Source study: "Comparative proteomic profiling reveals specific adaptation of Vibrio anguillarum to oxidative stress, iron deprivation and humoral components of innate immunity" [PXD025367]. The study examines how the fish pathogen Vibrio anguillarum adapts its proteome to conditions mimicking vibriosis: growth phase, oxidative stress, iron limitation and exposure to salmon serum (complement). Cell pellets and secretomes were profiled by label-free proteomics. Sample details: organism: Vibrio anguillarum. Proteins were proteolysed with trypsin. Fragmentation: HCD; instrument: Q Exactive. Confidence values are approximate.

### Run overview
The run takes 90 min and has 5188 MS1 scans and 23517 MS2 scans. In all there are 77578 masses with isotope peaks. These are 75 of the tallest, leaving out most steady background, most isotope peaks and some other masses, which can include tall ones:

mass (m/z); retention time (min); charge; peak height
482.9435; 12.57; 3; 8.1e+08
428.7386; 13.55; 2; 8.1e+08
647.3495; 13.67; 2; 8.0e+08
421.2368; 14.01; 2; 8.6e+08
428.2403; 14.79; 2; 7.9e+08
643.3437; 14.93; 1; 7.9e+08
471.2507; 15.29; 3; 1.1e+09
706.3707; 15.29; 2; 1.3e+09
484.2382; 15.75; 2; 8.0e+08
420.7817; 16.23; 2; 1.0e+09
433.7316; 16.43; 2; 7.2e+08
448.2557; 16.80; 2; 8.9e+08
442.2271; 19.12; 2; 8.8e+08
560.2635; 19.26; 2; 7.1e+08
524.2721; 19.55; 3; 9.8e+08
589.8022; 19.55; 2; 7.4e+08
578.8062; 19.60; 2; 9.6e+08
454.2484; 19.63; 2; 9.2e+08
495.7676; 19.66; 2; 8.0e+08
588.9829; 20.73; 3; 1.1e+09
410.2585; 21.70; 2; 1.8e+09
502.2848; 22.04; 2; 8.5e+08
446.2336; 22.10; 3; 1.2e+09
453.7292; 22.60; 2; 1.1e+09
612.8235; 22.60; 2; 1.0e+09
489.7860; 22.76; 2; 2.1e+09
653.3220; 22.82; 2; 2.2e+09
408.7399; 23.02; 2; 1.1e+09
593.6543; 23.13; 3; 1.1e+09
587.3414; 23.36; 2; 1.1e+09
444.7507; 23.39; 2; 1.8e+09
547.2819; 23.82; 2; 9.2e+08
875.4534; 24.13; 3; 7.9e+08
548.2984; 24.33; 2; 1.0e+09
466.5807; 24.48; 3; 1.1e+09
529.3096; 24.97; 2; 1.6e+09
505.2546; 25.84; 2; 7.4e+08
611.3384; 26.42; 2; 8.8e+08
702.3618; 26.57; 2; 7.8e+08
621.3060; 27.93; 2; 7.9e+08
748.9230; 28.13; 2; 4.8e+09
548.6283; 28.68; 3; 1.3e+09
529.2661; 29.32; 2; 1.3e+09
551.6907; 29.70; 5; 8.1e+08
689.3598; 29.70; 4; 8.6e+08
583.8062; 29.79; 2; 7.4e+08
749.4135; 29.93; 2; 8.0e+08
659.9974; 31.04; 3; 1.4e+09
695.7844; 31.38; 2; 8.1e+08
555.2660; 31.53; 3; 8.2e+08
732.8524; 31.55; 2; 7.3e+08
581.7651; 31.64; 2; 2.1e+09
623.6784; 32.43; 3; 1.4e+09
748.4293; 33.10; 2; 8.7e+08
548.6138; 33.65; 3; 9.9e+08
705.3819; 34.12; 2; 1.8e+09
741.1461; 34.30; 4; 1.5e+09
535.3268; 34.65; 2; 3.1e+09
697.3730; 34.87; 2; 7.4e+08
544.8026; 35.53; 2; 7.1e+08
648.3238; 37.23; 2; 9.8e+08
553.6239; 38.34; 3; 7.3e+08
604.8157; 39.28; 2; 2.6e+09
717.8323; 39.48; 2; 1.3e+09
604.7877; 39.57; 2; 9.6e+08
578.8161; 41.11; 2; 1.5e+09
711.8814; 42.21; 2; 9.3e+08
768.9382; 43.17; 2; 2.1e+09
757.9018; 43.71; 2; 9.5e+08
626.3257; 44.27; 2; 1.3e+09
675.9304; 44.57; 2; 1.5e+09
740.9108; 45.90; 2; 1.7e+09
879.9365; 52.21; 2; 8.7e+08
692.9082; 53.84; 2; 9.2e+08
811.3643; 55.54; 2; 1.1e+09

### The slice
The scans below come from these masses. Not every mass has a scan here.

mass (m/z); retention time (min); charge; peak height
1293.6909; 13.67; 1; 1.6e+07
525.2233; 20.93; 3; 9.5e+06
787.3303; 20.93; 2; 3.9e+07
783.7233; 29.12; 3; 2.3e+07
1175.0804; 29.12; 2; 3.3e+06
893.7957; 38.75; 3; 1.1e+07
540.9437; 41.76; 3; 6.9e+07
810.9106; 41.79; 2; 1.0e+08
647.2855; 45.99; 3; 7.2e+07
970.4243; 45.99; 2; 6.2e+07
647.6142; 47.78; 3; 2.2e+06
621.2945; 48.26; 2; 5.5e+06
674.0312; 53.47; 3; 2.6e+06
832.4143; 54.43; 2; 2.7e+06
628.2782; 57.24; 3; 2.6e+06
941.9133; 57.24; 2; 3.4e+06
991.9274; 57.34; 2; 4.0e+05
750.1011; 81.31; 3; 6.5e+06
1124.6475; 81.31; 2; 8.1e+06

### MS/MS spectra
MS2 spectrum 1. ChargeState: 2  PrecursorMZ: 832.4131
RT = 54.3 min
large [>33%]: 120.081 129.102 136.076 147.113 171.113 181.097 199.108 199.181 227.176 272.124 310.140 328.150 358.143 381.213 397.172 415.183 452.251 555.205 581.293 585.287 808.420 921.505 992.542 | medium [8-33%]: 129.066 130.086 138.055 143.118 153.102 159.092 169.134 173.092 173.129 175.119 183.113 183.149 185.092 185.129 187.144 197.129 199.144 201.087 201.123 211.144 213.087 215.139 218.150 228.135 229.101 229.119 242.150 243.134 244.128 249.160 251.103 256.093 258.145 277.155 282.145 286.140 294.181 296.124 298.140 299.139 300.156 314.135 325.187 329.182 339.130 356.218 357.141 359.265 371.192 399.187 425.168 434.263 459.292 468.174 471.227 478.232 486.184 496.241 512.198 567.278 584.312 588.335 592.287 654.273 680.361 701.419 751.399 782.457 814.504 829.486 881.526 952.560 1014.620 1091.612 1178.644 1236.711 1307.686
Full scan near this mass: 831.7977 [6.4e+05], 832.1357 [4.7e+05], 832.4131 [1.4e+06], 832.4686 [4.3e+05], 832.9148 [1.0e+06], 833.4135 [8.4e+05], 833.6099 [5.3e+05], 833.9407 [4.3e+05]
Assigned peaks: immonium F at 120.081 | y1-H2O+ at 129.102 | y1-NH3+ at 130.086 | y1+ at 147.113 | internal GAV at 228.135 | internal AIG at 242.150 | b2+ at 256.093 | internal SVA at 258.145 | y2-NH3+ at 277.155 | internal AVE-H2O at 282.145 | y2+ at 294.181 | internal AVE at 300.156 | internal PTE-H2O at 310.140 | internal PTE at 328.150 | b3-H2O+ at 339.130 | b3+ at 357.141 | internal AVEA at 371.192 | y3+ at 381.213 | internal PTES at 415.183 | y4+ at 452.251 | b4-H2O+ at 468.174 | b4+ at 486.184 | b5-H2O+ at 555.205 | y5+ at 581.293 | internal PTESVA at 585.287 | b6-H2O+ at 654.273 | y6+ at 680.361 | y7+ at 751.399 | y8+ at 808.420 | y9+ at 921.505 | y10+ at 992.542 | y11+ at 1091.612 | y12+ at 1178.644 | y13+ at 1307.686
Top candidate: (+43.01)-DPTESVAIGAVEASFK
How sure: likely, 80%
Alternative assignments: nothing close

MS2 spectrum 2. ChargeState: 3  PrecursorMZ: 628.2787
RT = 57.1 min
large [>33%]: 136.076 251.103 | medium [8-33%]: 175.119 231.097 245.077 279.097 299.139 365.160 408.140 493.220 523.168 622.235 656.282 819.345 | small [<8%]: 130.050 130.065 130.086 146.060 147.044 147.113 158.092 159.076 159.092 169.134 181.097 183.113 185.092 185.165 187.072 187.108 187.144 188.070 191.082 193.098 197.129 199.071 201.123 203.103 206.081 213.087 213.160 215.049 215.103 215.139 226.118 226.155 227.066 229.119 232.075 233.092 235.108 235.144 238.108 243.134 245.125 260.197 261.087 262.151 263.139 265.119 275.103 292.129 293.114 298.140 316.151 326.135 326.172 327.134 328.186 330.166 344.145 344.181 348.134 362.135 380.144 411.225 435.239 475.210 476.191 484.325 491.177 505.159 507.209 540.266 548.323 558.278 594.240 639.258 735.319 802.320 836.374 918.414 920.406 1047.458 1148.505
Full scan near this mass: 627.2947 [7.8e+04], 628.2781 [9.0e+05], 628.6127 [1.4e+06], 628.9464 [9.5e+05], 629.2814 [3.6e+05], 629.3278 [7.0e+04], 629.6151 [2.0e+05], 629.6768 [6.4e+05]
Assigned peaks: immonium Y at 136.076 | y1-NH3+ at 158.092 | y1+ at 175.119 | internal VI-CO at 185.165 | internal DV-CO at 187.108 | internal IT-CO at 187.144 | internal IT-H2O at 197.129 | internal EV-CO at 201.123 | internal TE-CO at 203.103 | internal TE-H2O at 213.087 | internal VI at 213.160 | internal DV at 215.103 | internal IT at 215.139 | internal ED-H2O at 227.066 | internal EV at 229.119 | internal TE at 231.097 | internal QC at 232.075 | internal VY-CO at 235.144 | y4-H2O++ at 238.108 | internal ED at 245.077 | y2-NH3+ at 245.125 | a2+ at 251.103 | b2-H2O+ at 261.087 | y2+ at 262.151 | internal VY at 263.139 | internal YE-CO at 265.119 | internal YE-H2O at 275.103 | b2+ at 279.097 | internal YQ at 292.129 | internal YE at 293.114 | internal YY-CO at 299.139 | internal EDV-H2O at 326.135 | internal ITE-H2O at 326.172 | internal YY at 327.134 | internal DVI at 328.186 | internal TEV at 330.166 | internal EDV at 344.145 | internal ITE at 344.181 | y3-NH3+ at 348.134 | y3+ at 365.160 | a3+ at 380.144 | b3+ at 408.140 | y4-H2O+ at 475.210 | y4-NH3+ at 476.191 | y4+ at 493.220 | b4-H2O+ at 505.159 | internal YEDV at 507.209 | b4+ at 523.168 | a5+ at 594.240 | b5+ at 622.235 | y5-NH3+ at 639.258 | y5+ at 656.282 | b6+ at 735.319 | y6-NH3+ at 802.320 | y6+ at 819.345 | b7+ at 836.374 | y7+ at 918.414 | y8+ at 1047.458 | y9+ at 1148.505
Top candidate: DYEDVITEVYYQCSR
How sure: near certain, 99%
Alternative assignments: nothing close

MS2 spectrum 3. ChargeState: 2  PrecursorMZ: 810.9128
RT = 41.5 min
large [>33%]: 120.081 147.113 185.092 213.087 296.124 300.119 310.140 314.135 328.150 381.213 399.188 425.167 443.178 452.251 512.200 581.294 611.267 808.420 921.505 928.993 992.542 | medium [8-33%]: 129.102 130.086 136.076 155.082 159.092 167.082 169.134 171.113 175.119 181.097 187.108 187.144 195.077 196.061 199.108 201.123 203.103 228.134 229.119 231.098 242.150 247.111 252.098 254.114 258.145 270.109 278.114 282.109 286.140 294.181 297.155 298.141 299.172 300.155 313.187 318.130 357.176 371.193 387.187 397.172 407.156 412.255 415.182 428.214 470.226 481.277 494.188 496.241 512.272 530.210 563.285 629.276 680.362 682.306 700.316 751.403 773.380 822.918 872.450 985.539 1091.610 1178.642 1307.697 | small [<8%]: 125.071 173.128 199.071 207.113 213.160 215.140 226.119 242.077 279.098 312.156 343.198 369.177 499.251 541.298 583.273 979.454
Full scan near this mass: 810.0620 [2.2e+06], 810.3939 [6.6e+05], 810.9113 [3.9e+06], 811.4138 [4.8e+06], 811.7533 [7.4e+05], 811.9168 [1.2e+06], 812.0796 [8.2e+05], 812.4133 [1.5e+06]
Assigned peaks: immonium F at 120.081 | y1-H2O+ at 129.102 | y1-NH3+ at 130.086 | y1+ at 147.113 | internal VA at 171.113 | internal PT-H2O at 181.097 | a2+ at 185.092 | internal SV at 187.108 | b2-H2O+ at 195.077 | internal PT at 199.108 | internal VE-CO at 201.123 | internal TE-CO at 203.103 | b2+ at 213.087 | internal GAV at 228.134 | internal VE at 229.119 | internal TE at 231.098 | internal AIG at 242.150 | internal SVA at 258.145 | a3+ at 286.140 | y2+ at 294.181 | b3-H2O+ at 296.124 | internal TES-H2O at 300.119 | internal AVE at 300.155 | internal PTE-H2O at 310.140 | internal AIGA at 313.187 | b3+ at 314.135 | internal TES at 318.130 | internal PTE at 328.150 | internal GAVE at 357.176 | internal AVEA at 371.193 | y3+ at 381.213 | internal ESVA at 387.187 | a4+ at 415.182 | b4-H2O+ at 425.167 | b4+ at 443.178 | y4+ at 452.251 | b5-H2O+ at 512.200 | b5+ at 530.210 | y5-H2O+ at 563.285 | y5+ at 581.294 | b6-H2O+ at 611.267 | b6+ at 629.276 | y6+ at 680.362 | b7-H2O+ at 682.306 | b7+ at 700.316 | y7+ at 751.403 | y8+ at 808.420 | y9+ at 921.505 | y10+ at 992.542 | y11+ at 1091.610 | y12+ at 1178.642 | y13+ at 1307.697
Top candidate: DPTESVAIGAVEASFK
How sure: near certain, 99%
Alternative assignments: nothing close

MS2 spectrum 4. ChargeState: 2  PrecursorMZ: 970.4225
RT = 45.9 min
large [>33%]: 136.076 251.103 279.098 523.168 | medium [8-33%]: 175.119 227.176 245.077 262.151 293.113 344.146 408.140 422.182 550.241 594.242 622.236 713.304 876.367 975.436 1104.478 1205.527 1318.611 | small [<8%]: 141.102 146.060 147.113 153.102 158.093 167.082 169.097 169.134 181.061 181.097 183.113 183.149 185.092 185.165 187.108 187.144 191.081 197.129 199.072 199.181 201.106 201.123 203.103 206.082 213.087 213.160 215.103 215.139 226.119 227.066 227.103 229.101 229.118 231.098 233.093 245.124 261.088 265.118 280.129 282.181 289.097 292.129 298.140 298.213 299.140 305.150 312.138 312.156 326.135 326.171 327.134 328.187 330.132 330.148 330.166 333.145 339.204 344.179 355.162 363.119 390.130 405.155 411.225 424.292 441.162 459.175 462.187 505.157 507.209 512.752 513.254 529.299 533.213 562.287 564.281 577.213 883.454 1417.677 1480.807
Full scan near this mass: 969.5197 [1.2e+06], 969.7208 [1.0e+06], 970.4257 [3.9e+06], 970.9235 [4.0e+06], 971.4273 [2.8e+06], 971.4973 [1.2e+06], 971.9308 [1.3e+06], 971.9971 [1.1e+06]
Compared with scan 2, the neutral mass is about 57.02 Da heavier. Recurring here: scan 2's b2+, b3+, b4+, b5+, y1+ and y2+. Shifted by that mass: scan 2's y3+ to 422.182, y4+ to 550.241, y5+ to 713.304, y6+ to 876.367, y7+ to 975.436.
Assigned peaks: immonium Y at 136.076 | y1-NH3+ at 158.093 | y1+ at 175.119 | internal VI-CO at 185.165 | internal DV-CO at 187.108 | internal IT-CO at 187.144 | internal IT-H2O at 197.129 | internal EV-CO at 201.123 | internal TE-CO at 203.103 | internal TE-H2O at 213.087 | internal VI at 213.160 | internal DV at 215.103 | internal IT at 215.139 | internal ED-H2O at 227.066 | internal EV at 229.118 | internal TE at 231.098 | internal ED at 245.077 | y2-NH3+ at 245.124 | a2+ at 251.103 | b2-H2O+ at 261.088 | y2+ at 262.151 | internal YE-CO at 265.118 | b2+ at 279.098 | internal QC(+57.02) at 289.097 | internal YQ at 292.129 | internal YE at 293.113 | internal YY-CO at 299.140 | internal TEV-H2O at 312.156 | internal EDV-H2O at 326.135 | internal ITE-H2O at 326.171 | internal YY at 327.134 | internal DVI at 328.187 | internal TEV at 330.166 | internal EDV at 344.146 | internal ITE at 344.179 | b3-H2O+ at 390.130 | y3-NH3+ at 405.155 | b3+ at 408.140 | y3+ at 422.182 | b4-H2O+ at 505.157 | internal YEDV at 507.209 | b4+ at 523.168 | y4-NH3+ at 533.213 | y4+ at 550.241 | a5+ at 594.242 | b5+ at 622.236 | y5+ at 713.304 | y6+ at 876.367 | y7+ at 975.436 | y8+ at 1104.478 | y9+ at 1205.527 | y10+ at 1318.611 | y11+ at 1417.677
Top candidate: DYEDVITEVYYQC(+57.02)SR
How sure: near certain, 99%
Alternative assignments: nothing close

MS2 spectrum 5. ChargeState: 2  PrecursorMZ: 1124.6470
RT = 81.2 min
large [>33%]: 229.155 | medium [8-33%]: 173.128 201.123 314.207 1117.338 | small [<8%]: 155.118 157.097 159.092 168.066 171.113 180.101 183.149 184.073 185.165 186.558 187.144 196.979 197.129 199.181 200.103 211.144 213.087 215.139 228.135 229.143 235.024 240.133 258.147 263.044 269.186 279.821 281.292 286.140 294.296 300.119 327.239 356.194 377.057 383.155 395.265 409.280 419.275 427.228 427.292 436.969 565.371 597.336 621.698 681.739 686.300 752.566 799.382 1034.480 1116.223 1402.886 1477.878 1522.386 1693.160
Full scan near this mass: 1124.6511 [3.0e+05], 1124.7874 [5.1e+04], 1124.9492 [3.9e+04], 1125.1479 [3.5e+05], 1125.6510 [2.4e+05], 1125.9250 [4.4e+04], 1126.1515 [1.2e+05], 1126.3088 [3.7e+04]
Assigned peaks: internal VG at 157.097 | internal GL at 171.113 | a2+ at 173.128 | internal TL-CO at 187.144 | internal VP at 197.129 | internal AQ at 200.103 | b2+ at 201.123 | y2-H2O+ at 211.144 | internal PD at 213.087 | internal TL at 215.139 | internal NL at 228.135 | y2+ at 229.155 | internal LGD at 286.140 | internal PDS at 300.119 | b3+ at 314.207 | internal QNL at 356.194 | b4-H2O+ at 409.280 | internal LAQN at 427.228 | b4+ at 427.292 | b6-H2O+ at 565.371
Top candidate: SLILVGLAQNLPDSTLGDLVPL
How sure: toss-up, 60%
Alternative assignments: nothing close

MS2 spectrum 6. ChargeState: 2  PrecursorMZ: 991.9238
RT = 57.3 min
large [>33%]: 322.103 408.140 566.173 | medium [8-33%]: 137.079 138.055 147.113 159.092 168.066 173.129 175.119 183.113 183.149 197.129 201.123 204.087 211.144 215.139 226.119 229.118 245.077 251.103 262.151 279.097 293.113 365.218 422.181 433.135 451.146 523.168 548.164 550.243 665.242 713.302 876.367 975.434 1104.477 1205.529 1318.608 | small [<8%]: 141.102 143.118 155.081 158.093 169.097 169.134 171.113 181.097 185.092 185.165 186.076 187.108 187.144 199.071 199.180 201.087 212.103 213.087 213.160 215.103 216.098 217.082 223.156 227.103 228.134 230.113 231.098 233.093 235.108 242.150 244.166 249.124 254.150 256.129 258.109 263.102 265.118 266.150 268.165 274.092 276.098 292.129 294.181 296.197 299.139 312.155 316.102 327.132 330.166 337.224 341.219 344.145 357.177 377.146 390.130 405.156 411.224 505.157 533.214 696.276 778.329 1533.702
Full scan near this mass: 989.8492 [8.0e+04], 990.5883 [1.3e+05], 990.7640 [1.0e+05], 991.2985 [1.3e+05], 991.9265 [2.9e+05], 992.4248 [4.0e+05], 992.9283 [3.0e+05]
Relative to scan 4, the neutral mass is about 43.00 Da heavier. The peaks in common include scan 4's y3+, y4+, y5+, y6+, y7+, y8+, y9+ and y10+. Moved by the same mass: that scan's b2+ to 322.103, b3+ to 451.146, b4+ to 566.173, b5+ to 665.242.
Assigned peaks: y1-NH3+ at 158.093 | y1+ at 175.119 | y2+ at 262.151 | internal TEV-H2O at 312.155 | b2+ at 322.103 | internal TEV at 330.166 | internal EDV at 344.145 | internal YED-H2O at 390.130 | y3-NH3+ at 405.156 | internal YED at 408.140 | y3+ at 422.181 | b3-H2O+ at 433.135 | b3+ at 451.146 | y4-NH3+ at 533.214 | b4-H2O+ at 548.164 | y4+ at 550.243 | b4+ at 566.173 | b5+ at 665.242 | y5-NH3+ at 696.276 | y5+ at 713.302 | b6+ at 778.329 | y6+ at 876.367 | y7+ at 975.434 | y8+ at 1104.477 | y9+ at 1205.529 | y10+ at 1318.608
Top candidate: (+43.01)-DYEDVITEVYYQC(+57.02)SR
How sure: likely, 80%
Alternative assignments: nothing close

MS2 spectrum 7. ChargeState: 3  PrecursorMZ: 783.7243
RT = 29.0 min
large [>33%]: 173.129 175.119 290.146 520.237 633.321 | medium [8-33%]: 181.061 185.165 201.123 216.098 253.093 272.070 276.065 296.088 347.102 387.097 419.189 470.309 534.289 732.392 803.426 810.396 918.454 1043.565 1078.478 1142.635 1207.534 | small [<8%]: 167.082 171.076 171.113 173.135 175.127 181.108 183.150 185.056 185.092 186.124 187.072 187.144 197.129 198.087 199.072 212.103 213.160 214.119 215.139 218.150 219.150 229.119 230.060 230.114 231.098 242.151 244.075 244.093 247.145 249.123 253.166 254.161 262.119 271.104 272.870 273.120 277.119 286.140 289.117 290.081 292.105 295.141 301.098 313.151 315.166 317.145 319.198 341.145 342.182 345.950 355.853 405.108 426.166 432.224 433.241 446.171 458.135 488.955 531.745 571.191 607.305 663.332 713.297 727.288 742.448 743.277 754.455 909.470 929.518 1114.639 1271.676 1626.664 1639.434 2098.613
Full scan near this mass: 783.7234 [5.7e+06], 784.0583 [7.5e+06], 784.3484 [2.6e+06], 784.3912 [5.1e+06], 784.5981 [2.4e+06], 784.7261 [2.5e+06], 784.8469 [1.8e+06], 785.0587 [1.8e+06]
Assigned peaks: internal PS-H2O at 167.082 | internal AV at 171.113 | a2+ at 173.129 | y1+ at 175.119 | internal PS at 185.092 | internal VL-CO at 185.165 | internal DA at 187.072 | internal LT-CO at 187.144 | internal LT-H2O at 197.129 | internal SQ-H2O at 198.087 | b2+ at 201.123 | internal VL at 213.160 | internal GGV at 214.119 | internal LT at 215.139 | internal SQ at 216.098 | internal VE at 229.119 | internal TE at 231.098 | internal RP at 254.161 | internal FGG at 262.119 | internal EC(+57.02)-H2O at 272.070 | y2-NH3+ at 273.120 | internal C(+57.02)D at 276.065 | internal GVE at 286.140 | internal EC(+57.02) at 290.081 | y2+ at 290.146 | internal PSQ-H2O at 295.141 | internal PSQ at 313.151 | internal C(+57.02)DA at 347.102 | internal EC(+57.02)D-H2O at 387.097 | internal EC(+57.02)D at 405.108 | y3+ at 419.189 | internal GVEC(+57.02) at 446.171 | b4+ at 470.309 | y4+ at 520.237 | y5+ at 633.321 | y6+ at 732.392 | y7+ at 803.426 | y8+ at 918.454 | b8+ at 929.518 | b10+ at 1043.565 | y9+ at 1078.478 | a11+ at 1114.639 | b11+ at 1142.635 | y10+ at 1207.534 | b12+ at 1271.676
Top candidate: SLLRPSQFGGVEC(+57.02)DAVLTEDR
How sure: near certain, 99%
Alternative assignments: nothing close

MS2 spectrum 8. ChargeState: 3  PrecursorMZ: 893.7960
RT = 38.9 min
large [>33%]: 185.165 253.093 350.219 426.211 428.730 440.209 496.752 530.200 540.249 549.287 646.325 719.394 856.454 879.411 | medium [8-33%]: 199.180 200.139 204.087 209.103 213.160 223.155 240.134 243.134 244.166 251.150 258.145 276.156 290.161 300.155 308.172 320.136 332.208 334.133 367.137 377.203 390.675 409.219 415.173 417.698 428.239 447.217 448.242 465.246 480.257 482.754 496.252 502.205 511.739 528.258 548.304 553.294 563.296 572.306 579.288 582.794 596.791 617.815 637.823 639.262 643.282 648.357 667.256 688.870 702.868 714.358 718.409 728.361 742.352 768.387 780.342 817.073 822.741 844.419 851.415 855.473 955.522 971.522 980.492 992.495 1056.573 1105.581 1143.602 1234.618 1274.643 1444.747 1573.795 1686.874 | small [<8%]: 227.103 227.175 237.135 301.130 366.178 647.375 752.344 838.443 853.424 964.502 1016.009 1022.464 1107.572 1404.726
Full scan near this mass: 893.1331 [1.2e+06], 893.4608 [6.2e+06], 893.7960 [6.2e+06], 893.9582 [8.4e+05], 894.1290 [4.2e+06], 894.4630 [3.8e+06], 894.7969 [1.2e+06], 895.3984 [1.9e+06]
Assigned peaks: a2+ at 185.165 | b2+ at 213.160 | y2-NH3+ at 258.145 | internal IEG at 300.155 | b3-H2O+ at 332.208 | b3+ at 350.219 | internal IHD at 366.178 | internal HDN at 367.137 | internal NYH at 415.173 | b7++ at 440.209 | b4+ at 465.246 | b8++ at 496.752 | internal NYHI at 528.258 | internal HDNY at 530.200 | y5+ at 548.304 | b9++ at 553.294 | b5+ at 579.288 | b10++ at 617.815 | b11++ at 646.325 | y6+ at 647.375 | b12++ at 702.868 | a6+ at 714.358 | b6+ at 742.352 | a7+ at 851.415 | b7+ at 879.411 | a8+ at 964.502 | b8+ at 992.495 | b9+ at 1105.581 | b10+ at 1234.618 | b12+ at 1404.726
Top candidate: VIHDNYHIIEGLM(+15.99)STVHGVTATQK
How sure: near certain, 98%
Alternative assignments: nothing close

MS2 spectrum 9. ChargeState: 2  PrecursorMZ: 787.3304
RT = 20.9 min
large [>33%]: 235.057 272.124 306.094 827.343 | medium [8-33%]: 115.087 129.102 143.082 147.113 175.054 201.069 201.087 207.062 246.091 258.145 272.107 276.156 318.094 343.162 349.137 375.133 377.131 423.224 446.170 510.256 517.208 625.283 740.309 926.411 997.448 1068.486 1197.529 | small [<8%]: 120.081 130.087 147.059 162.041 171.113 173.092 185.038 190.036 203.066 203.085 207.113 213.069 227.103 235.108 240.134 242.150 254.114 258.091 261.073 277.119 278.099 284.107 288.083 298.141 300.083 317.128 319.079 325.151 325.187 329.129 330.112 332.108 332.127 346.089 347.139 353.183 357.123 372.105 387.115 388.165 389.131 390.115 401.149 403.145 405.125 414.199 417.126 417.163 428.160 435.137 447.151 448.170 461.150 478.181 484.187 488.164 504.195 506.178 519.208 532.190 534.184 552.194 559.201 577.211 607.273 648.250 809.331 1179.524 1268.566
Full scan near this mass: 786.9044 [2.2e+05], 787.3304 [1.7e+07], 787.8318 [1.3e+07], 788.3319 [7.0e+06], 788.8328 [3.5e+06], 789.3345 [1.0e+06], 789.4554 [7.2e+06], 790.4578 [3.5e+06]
Assigned peaks: internal AA-CO at 115.087 | immonium F at 120.081 | y1-H2O+ at 129.102 | y1-NH3+ at 130.087 | internal AA at 143.082 | internal CA-CO at 147.059 | y1+ at 147.113 | internal AV at 171.113 | internal AE-CO at 173.092 | internal CA at 175.054 | internal AE at 201.087 | internal SD at 203.066 | a2+ at 207.062 | internal SF-CO at 207.113 | b2+ at 235.057 | internal SF at 235.108 | internal AAV at 242.150 | internal CAA at 246.091 | internal AAE-H2O at 254.114 | y2-H2O+ at 258.145 | internal AAE at 272.124 | y2+ at 276.156 | internal FE at 277.119 | a3+ at 278.099 | b3-H2O+ at 288.083 | internal SDD-H2O at 300.083 | b3+ at 306.094 | internal SDD at 318.094 | internal AAEA at 343.162 | a4+ at 349.137 | internal CAAE at 375.133 | b4+ at 377.131 | internal SDDS at 405.125 | internal VSDD at 417.163 | y3+ at 423.224 | a5+ at 478.181 | b5-H2O+ at 488.164 | b5+ at 506.178 | y4+ at 510.256 | b6-H2O+ at 559.201 | b6+ at 577.211 | y5-H2O+ at 607.273 | y5+ at 625.283 | b7+ at 648.250 | y6+ at 740.309 | y7-H2O+ at 809.331 | y7+ at 827.343 | y8+ at 926.411 | y9+ at 997.448 | y10+ at 1068.486 | y11-H2O+ at 1179.524 | y11+ at 1197.529 | y12+ at 1268.566
Top candidate: MCAAEAAVSDDSFEK
How sure: near certain, 99%
Alternative assignments: nothing close

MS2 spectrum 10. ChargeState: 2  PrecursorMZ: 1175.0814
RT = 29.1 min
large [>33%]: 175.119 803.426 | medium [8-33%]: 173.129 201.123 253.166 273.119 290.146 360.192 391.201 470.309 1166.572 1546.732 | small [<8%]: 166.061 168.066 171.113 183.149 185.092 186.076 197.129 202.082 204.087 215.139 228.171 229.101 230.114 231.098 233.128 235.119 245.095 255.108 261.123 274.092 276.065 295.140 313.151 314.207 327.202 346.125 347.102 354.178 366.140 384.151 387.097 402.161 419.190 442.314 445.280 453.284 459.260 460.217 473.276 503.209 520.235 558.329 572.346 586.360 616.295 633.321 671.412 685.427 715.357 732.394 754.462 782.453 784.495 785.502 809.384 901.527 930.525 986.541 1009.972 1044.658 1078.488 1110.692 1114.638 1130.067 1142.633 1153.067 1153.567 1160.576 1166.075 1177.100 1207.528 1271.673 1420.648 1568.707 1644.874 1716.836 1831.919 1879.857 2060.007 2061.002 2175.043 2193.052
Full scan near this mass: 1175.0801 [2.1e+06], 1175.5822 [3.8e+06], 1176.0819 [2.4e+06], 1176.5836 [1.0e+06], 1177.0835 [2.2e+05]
The same neutral mass as scan 7, in a different charge state and at about the same time. Recurring here: scan 7's y2+, y3+, y4+, y5+, y6+, y7+, y9+ and y10+.
Assigned peaks: internal AV at 171.113 | a2+ at 173.129 | y1+ at 175.119 | internal PS at 185.092 | internal LT-H2O at 197.129 | b2+ at 201.123 | internal LT at 215.139 | internal TE at 231.098 | y2-NH3+ at 273.119 | internal C(+57.02)D at 276.065 | y2+ at 290.146 | internal PSQ-H2O at 295.140 | internal PSQ at 313.151 | b3+ at 314.207 | internal TED at 346.125 | internal C(+57.02)DA at 347.102 | y3-NH3+ at 402.161 | y3+ at 419.190 | a4+ at 442.314 | b4-NH3+ at 453.284 | internal PSQF at 460.217 | b4+ at 470.309 | y4-NH3+ at 503.209 | y4+ at 520.235 | y5-NH3+ at 616.295 | y5+ at 633.321 | y6-NH3+ at 715.357 | y6+ at 732.394 | a7+ at 754.462 | b7+ at 782.453 | y7+ at 803.426 | b15++ at 809.384 | b9+ at 986.541 | y18-NH3++ at 1009.972 | y9+ at 1078.488 | a11+ at 1114.638 | b11+ at 1142.633 | p-H2O++ at 1166.075 | p-NH3++ at 1166.572 | y10+ at 1207.528 | b12+ at 1271.673 | y13+ at 1420.648 | b14+ at 1546.732 | b16+ at 1716.836 | y17+ at 1879.857 | b19+ at 2060.007 | b19+ iso1 at 2061.002 | b20+ at 2175.043
Top candidate: SLLRPSQFGGVEC(+57.02)DAVLTEDR
How sure: near certain, 99%
Alternative assignments: nothing close

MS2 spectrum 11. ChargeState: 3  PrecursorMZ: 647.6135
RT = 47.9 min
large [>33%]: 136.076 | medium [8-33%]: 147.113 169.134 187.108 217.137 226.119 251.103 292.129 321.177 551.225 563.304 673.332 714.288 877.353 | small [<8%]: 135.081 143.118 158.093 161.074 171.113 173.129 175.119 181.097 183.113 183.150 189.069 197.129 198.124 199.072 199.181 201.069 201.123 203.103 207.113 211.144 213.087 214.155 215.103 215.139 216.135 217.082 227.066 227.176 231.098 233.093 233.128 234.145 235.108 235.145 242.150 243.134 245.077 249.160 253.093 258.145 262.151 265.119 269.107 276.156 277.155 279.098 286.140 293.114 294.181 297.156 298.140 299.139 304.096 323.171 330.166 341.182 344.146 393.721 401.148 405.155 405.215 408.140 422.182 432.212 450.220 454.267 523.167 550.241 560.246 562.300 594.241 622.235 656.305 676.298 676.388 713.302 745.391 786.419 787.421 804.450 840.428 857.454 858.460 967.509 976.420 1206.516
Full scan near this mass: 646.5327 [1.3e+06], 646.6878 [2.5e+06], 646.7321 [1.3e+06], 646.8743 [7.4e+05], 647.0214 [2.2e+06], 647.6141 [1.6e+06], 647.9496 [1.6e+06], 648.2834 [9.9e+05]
Against scan 4, this peptide measures about 0.99 Da heavier. Shared peaks include scan 4's b2+, b3+, b4+, b5+, y1+, y2+ and y3+. Shifted by that mass: scan 4's y4+ to 551.225, y5+ to 714.288, y6+ to 877.353, y7+ to 976.420, y9+ to 1206.516.
Assigned peaks: immonium Y at 136.076 | y1-NH3+ at 158.093 | y1+ at 175.119 | internal DV-CO at 187.108 | internal IT-H2O at 197.129 | internal TE-CO at 203.103 | internal TE-H2O at 213.087 | internal DV at 215.103 | internal IT at 215.139 | internal ED-CO at 217.082 | internal ED-H2O at 227.066 | internal TE at 231.098 | internal ED at 245.077 | a2+ at 251.103 | y2+ at 262.151 | internal YE-CO at 265.119 | b2+ at 279.098 | internal YE at 293.114 | internal TEV at 330.166 | internal EDV at 344.146 | y3-NH3+ at 405.155 | b3+ at 408.140 | y3+ at 422.182 | b4+ at 523.167 | y4+ at 551.225 | a5+ at 594.241 | b5+ at 622.235 | y5+ at 714.288 | y6+ at 877.353 | y7+ at 976.420 | y9+ at 1206.516
Top candidate: DYEDVITEVYYQ(+0.98)C(+57.02)SR
How sure: near certain, 99%
Alternative assignments: nothing close

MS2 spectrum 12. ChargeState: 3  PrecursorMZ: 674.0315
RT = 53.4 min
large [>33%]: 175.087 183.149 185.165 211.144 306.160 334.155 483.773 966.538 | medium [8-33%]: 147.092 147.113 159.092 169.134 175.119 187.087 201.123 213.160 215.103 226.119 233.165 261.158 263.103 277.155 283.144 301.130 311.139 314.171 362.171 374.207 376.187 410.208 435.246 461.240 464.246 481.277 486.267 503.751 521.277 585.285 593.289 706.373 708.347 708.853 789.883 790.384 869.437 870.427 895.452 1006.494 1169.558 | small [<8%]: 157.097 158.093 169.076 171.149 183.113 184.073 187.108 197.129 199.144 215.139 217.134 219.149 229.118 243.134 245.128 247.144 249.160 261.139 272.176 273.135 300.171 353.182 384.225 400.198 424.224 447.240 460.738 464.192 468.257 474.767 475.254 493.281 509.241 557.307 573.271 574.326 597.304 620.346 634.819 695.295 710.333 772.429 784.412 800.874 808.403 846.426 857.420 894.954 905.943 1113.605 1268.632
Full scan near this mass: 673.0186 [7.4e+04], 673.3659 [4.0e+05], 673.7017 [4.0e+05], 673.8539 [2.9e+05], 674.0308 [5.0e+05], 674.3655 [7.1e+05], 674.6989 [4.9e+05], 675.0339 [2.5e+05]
Assigned peaks: y1+ at 147.113 | immonium W at 159.092 | y2+ at 261.158 | a2+ at 306.160 | internal DVV at 314.171 | b2+ at 334.155 | internal PPSA at 353.182 | internal FDV at 362.171 | internal LFD at 376.187 | internal PSAK at 384.225 | y8++ at 435.246 | b3+ at 447.240 | internal FDVV at 461.240 | y4-H2O+ at 468.257 | y9-H2O++ at 474.767 | y9-NH3++ at 475.254 | internal PPSAK at 481.277 | y9++ at 483.773 | y4+ at 486.267 | y10++ at 557.307 | y7+ at 772.429 | b6+ at 808.403 | y9+ at 966.538 | y10+ at 1113.605
Top candidate: FWLFDVVFPPSAKPQNK
How sure: near certain, 99%
Alternative assignments: nothing close

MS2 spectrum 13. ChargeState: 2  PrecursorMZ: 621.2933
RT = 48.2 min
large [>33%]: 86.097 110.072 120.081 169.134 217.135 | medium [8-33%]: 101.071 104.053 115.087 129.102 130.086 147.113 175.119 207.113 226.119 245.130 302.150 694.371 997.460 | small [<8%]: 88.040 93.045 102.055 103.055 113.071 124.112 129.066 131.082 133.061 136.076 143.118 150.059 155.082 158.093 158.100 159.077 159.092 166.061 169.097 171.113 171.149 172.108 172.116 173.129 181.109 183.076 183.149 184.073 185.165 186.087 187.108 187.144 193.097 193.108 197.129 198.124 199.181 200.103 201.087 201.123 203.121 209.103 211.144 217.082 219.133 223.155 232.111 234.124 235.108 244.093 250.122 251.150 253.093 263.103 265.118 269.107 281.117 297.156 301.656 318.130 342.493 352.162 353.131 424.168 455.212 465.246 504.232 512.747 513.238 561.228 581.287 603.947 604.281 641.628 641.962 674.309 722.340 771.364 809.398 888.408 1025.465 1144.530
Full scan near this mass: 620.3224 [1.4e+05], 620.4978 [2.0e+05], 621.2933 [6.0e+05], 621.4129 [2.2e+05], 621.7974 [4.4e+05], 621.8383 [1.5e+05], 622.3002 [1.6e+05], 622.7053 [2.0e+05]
Assigned peaks: immonium L/I at 86.097 | immonium D at 88.040 | immonium M at 104.053 | immonium F at 120.081 | y1-NH3+ at 158.093 | y1+ at 175.119 | a2+ at 217.135 | b2+ at 245.130 | b3+ at 302.150 | y5+ at 581.287 | y6+ at 694.371 | y7+ at 809.398 | y9+ at 997.460 | y10+ at 1144.530
Top candidate: PFGMDLGAFMR
How sure: likely, 70%
Alternative assignments: nothing close

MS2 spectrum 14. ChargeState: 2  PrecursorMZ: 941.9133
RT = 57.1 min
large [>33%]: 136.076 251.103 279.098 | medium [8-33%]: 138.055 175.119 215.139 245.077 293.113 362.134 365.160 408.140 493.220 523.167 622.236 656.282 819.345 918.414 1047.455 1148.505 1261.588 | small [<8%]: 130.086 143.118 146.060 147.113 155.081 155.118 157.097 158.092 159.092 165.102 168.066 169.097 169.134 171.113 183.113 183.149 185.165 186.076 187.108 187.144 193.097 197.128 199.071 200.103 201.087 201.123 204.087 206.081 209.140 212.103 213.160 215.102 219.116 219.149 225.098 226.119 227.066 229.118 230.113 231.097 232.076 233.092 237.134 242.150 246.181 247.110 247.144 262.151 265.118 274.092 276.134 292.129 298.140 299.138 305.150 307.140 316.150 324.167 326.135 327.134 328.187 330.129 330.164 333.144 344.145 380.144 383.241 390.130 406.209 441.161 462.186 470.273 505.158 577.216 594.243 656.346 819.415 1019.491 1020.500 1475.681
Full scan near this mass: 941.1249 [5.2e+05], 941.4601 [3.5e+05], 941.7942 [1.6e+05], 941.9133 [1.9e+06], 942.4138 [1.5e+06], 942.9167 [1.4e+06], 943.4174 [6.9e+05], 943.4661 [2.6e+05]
Same neutral mass as scan 2, in a different charge state and at about the same time. Shared peaks include that scan's y2+, y3+, y4+, y5+, y6+, y7+, y8+ and y9+.
Assigned peaks: immonium Y at 136.076 | y1-NH3+ at 158.092 | y1+ at 175.119 | internal VI-CO at 185.165 | internal DV-CO at 187.108 | internal IT-CO at 187.144 | internal IT-H2O at 197.128 | internal EV-CO at 201.123 | internal VI at 213.160 | internal DV at 215.102 | internal IT at 215.139 | internal ED-H2O at 227.066 | internal EV at 229.118 | internal TE at 231.097 | internal QC at 232.076 | internal ED at 245.077 | a2+ at 251.103 | y2+ at 262.151 | internal YE-CO at 265.118 | b2+ at 279.098 | internal YQ at 292.129 | internal YE at 293.113 | internal YY-CO at 299.138 | internal EDV-H2O at 326.135 | internal YY at 327.134 | internal DVI at 328.187 | internal TEV at 330.164 | internal EDV at 344.145 | y3+ at 365.160 | a3+ at 380.144 | b3-H2O+ at 390.130 | b3+ at 408.140 | y4+ at 493.220 | b4-H2O+ at 505.158 | b4+ at 523.167 | a5+ at 594.243 | b5+ at 622.236 | y5+ at 656.282 | y6+ at 819.345 | y7+ at 918.414 | y8+ at 1047.455 | y9+ at 1148.505 | y10+ at 1261.588 | y12+ at 1475.681
Top candidate: DYEDVITEVYYQCSR
How sure: near certain, 99%
Alternative assignments: nothing close

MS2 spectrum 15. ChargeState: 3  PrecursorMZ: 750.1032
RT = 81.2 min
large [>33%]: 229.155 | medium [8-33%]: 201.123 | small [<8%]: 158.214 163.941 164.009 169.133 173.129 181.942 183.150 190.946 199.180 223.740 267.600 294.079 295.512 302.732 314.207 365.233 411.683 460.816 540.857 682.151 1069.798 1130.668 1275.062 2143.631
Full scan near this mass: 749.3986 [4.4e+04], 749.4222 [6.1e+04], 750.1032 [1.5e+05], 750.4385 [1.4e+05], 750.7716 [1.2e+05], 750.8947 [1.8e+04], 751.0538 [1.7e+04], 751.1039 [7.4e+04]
Assigned peaks: a2+ at 173.129 | b2+ at 201.123 | y2+ at 229.155 | b3+ at 314.207
Top candidate: SLILVGLAQNLPDSTLGDLVPL
How sure: toss-up, 60%
Alternative assignments: nothing close

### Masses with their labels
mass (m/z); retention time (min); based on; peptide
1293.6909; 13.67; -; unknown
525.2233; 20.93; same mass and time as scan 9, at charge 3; MCAAEAAVSDDSFEK
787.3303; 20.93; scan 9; MCAAEAAVSDDSFEK
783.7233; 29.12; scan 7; SLLRPSQFGGVEC(+57.02)DAVLTEDR
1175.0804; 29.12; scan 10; SLLRPSQFGGVEC(+57.02)DAVLTEDR
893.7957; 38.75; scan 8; VIHDNYHIIEGLM(+15.99)STVHGVTATQK
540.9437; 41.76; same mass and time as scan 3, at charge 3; DPTESVAIGAVEASFK
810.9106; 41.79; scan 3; DPTESVAIGAVEASFK
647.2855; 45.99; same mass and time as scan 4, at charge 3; DYEDVITEVYYQC(+57.02)SR
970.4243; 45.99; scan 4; DYEDVITEVYYQC(+57.02)SR
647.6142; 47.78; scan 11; DYEDVITEVYYQ(+0.98)C(+57.02)SR
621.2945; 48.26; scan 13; PFGMDLGAFMR (uncertain)
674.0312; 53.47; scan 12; FWLFDVVFPPSAKPQNK
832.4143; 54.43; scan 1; (+43.01)-DPTESVAIGAVEASFK (uncertain)
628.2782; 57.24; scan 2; DYEDVITEVYYQCSR
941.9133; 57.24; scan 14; DYEDVITEVYYQCSR
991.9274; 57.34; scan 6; (+43.01)-DYEDVITEVYYQC(+57.02)SR (uncertain)
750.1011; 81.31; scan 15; SLILVGLAQNLPDSTLGDLVPL (uncertain)
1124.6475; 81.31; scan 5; SLILVGLAQNLPDSTLGDLVPL (uncertain)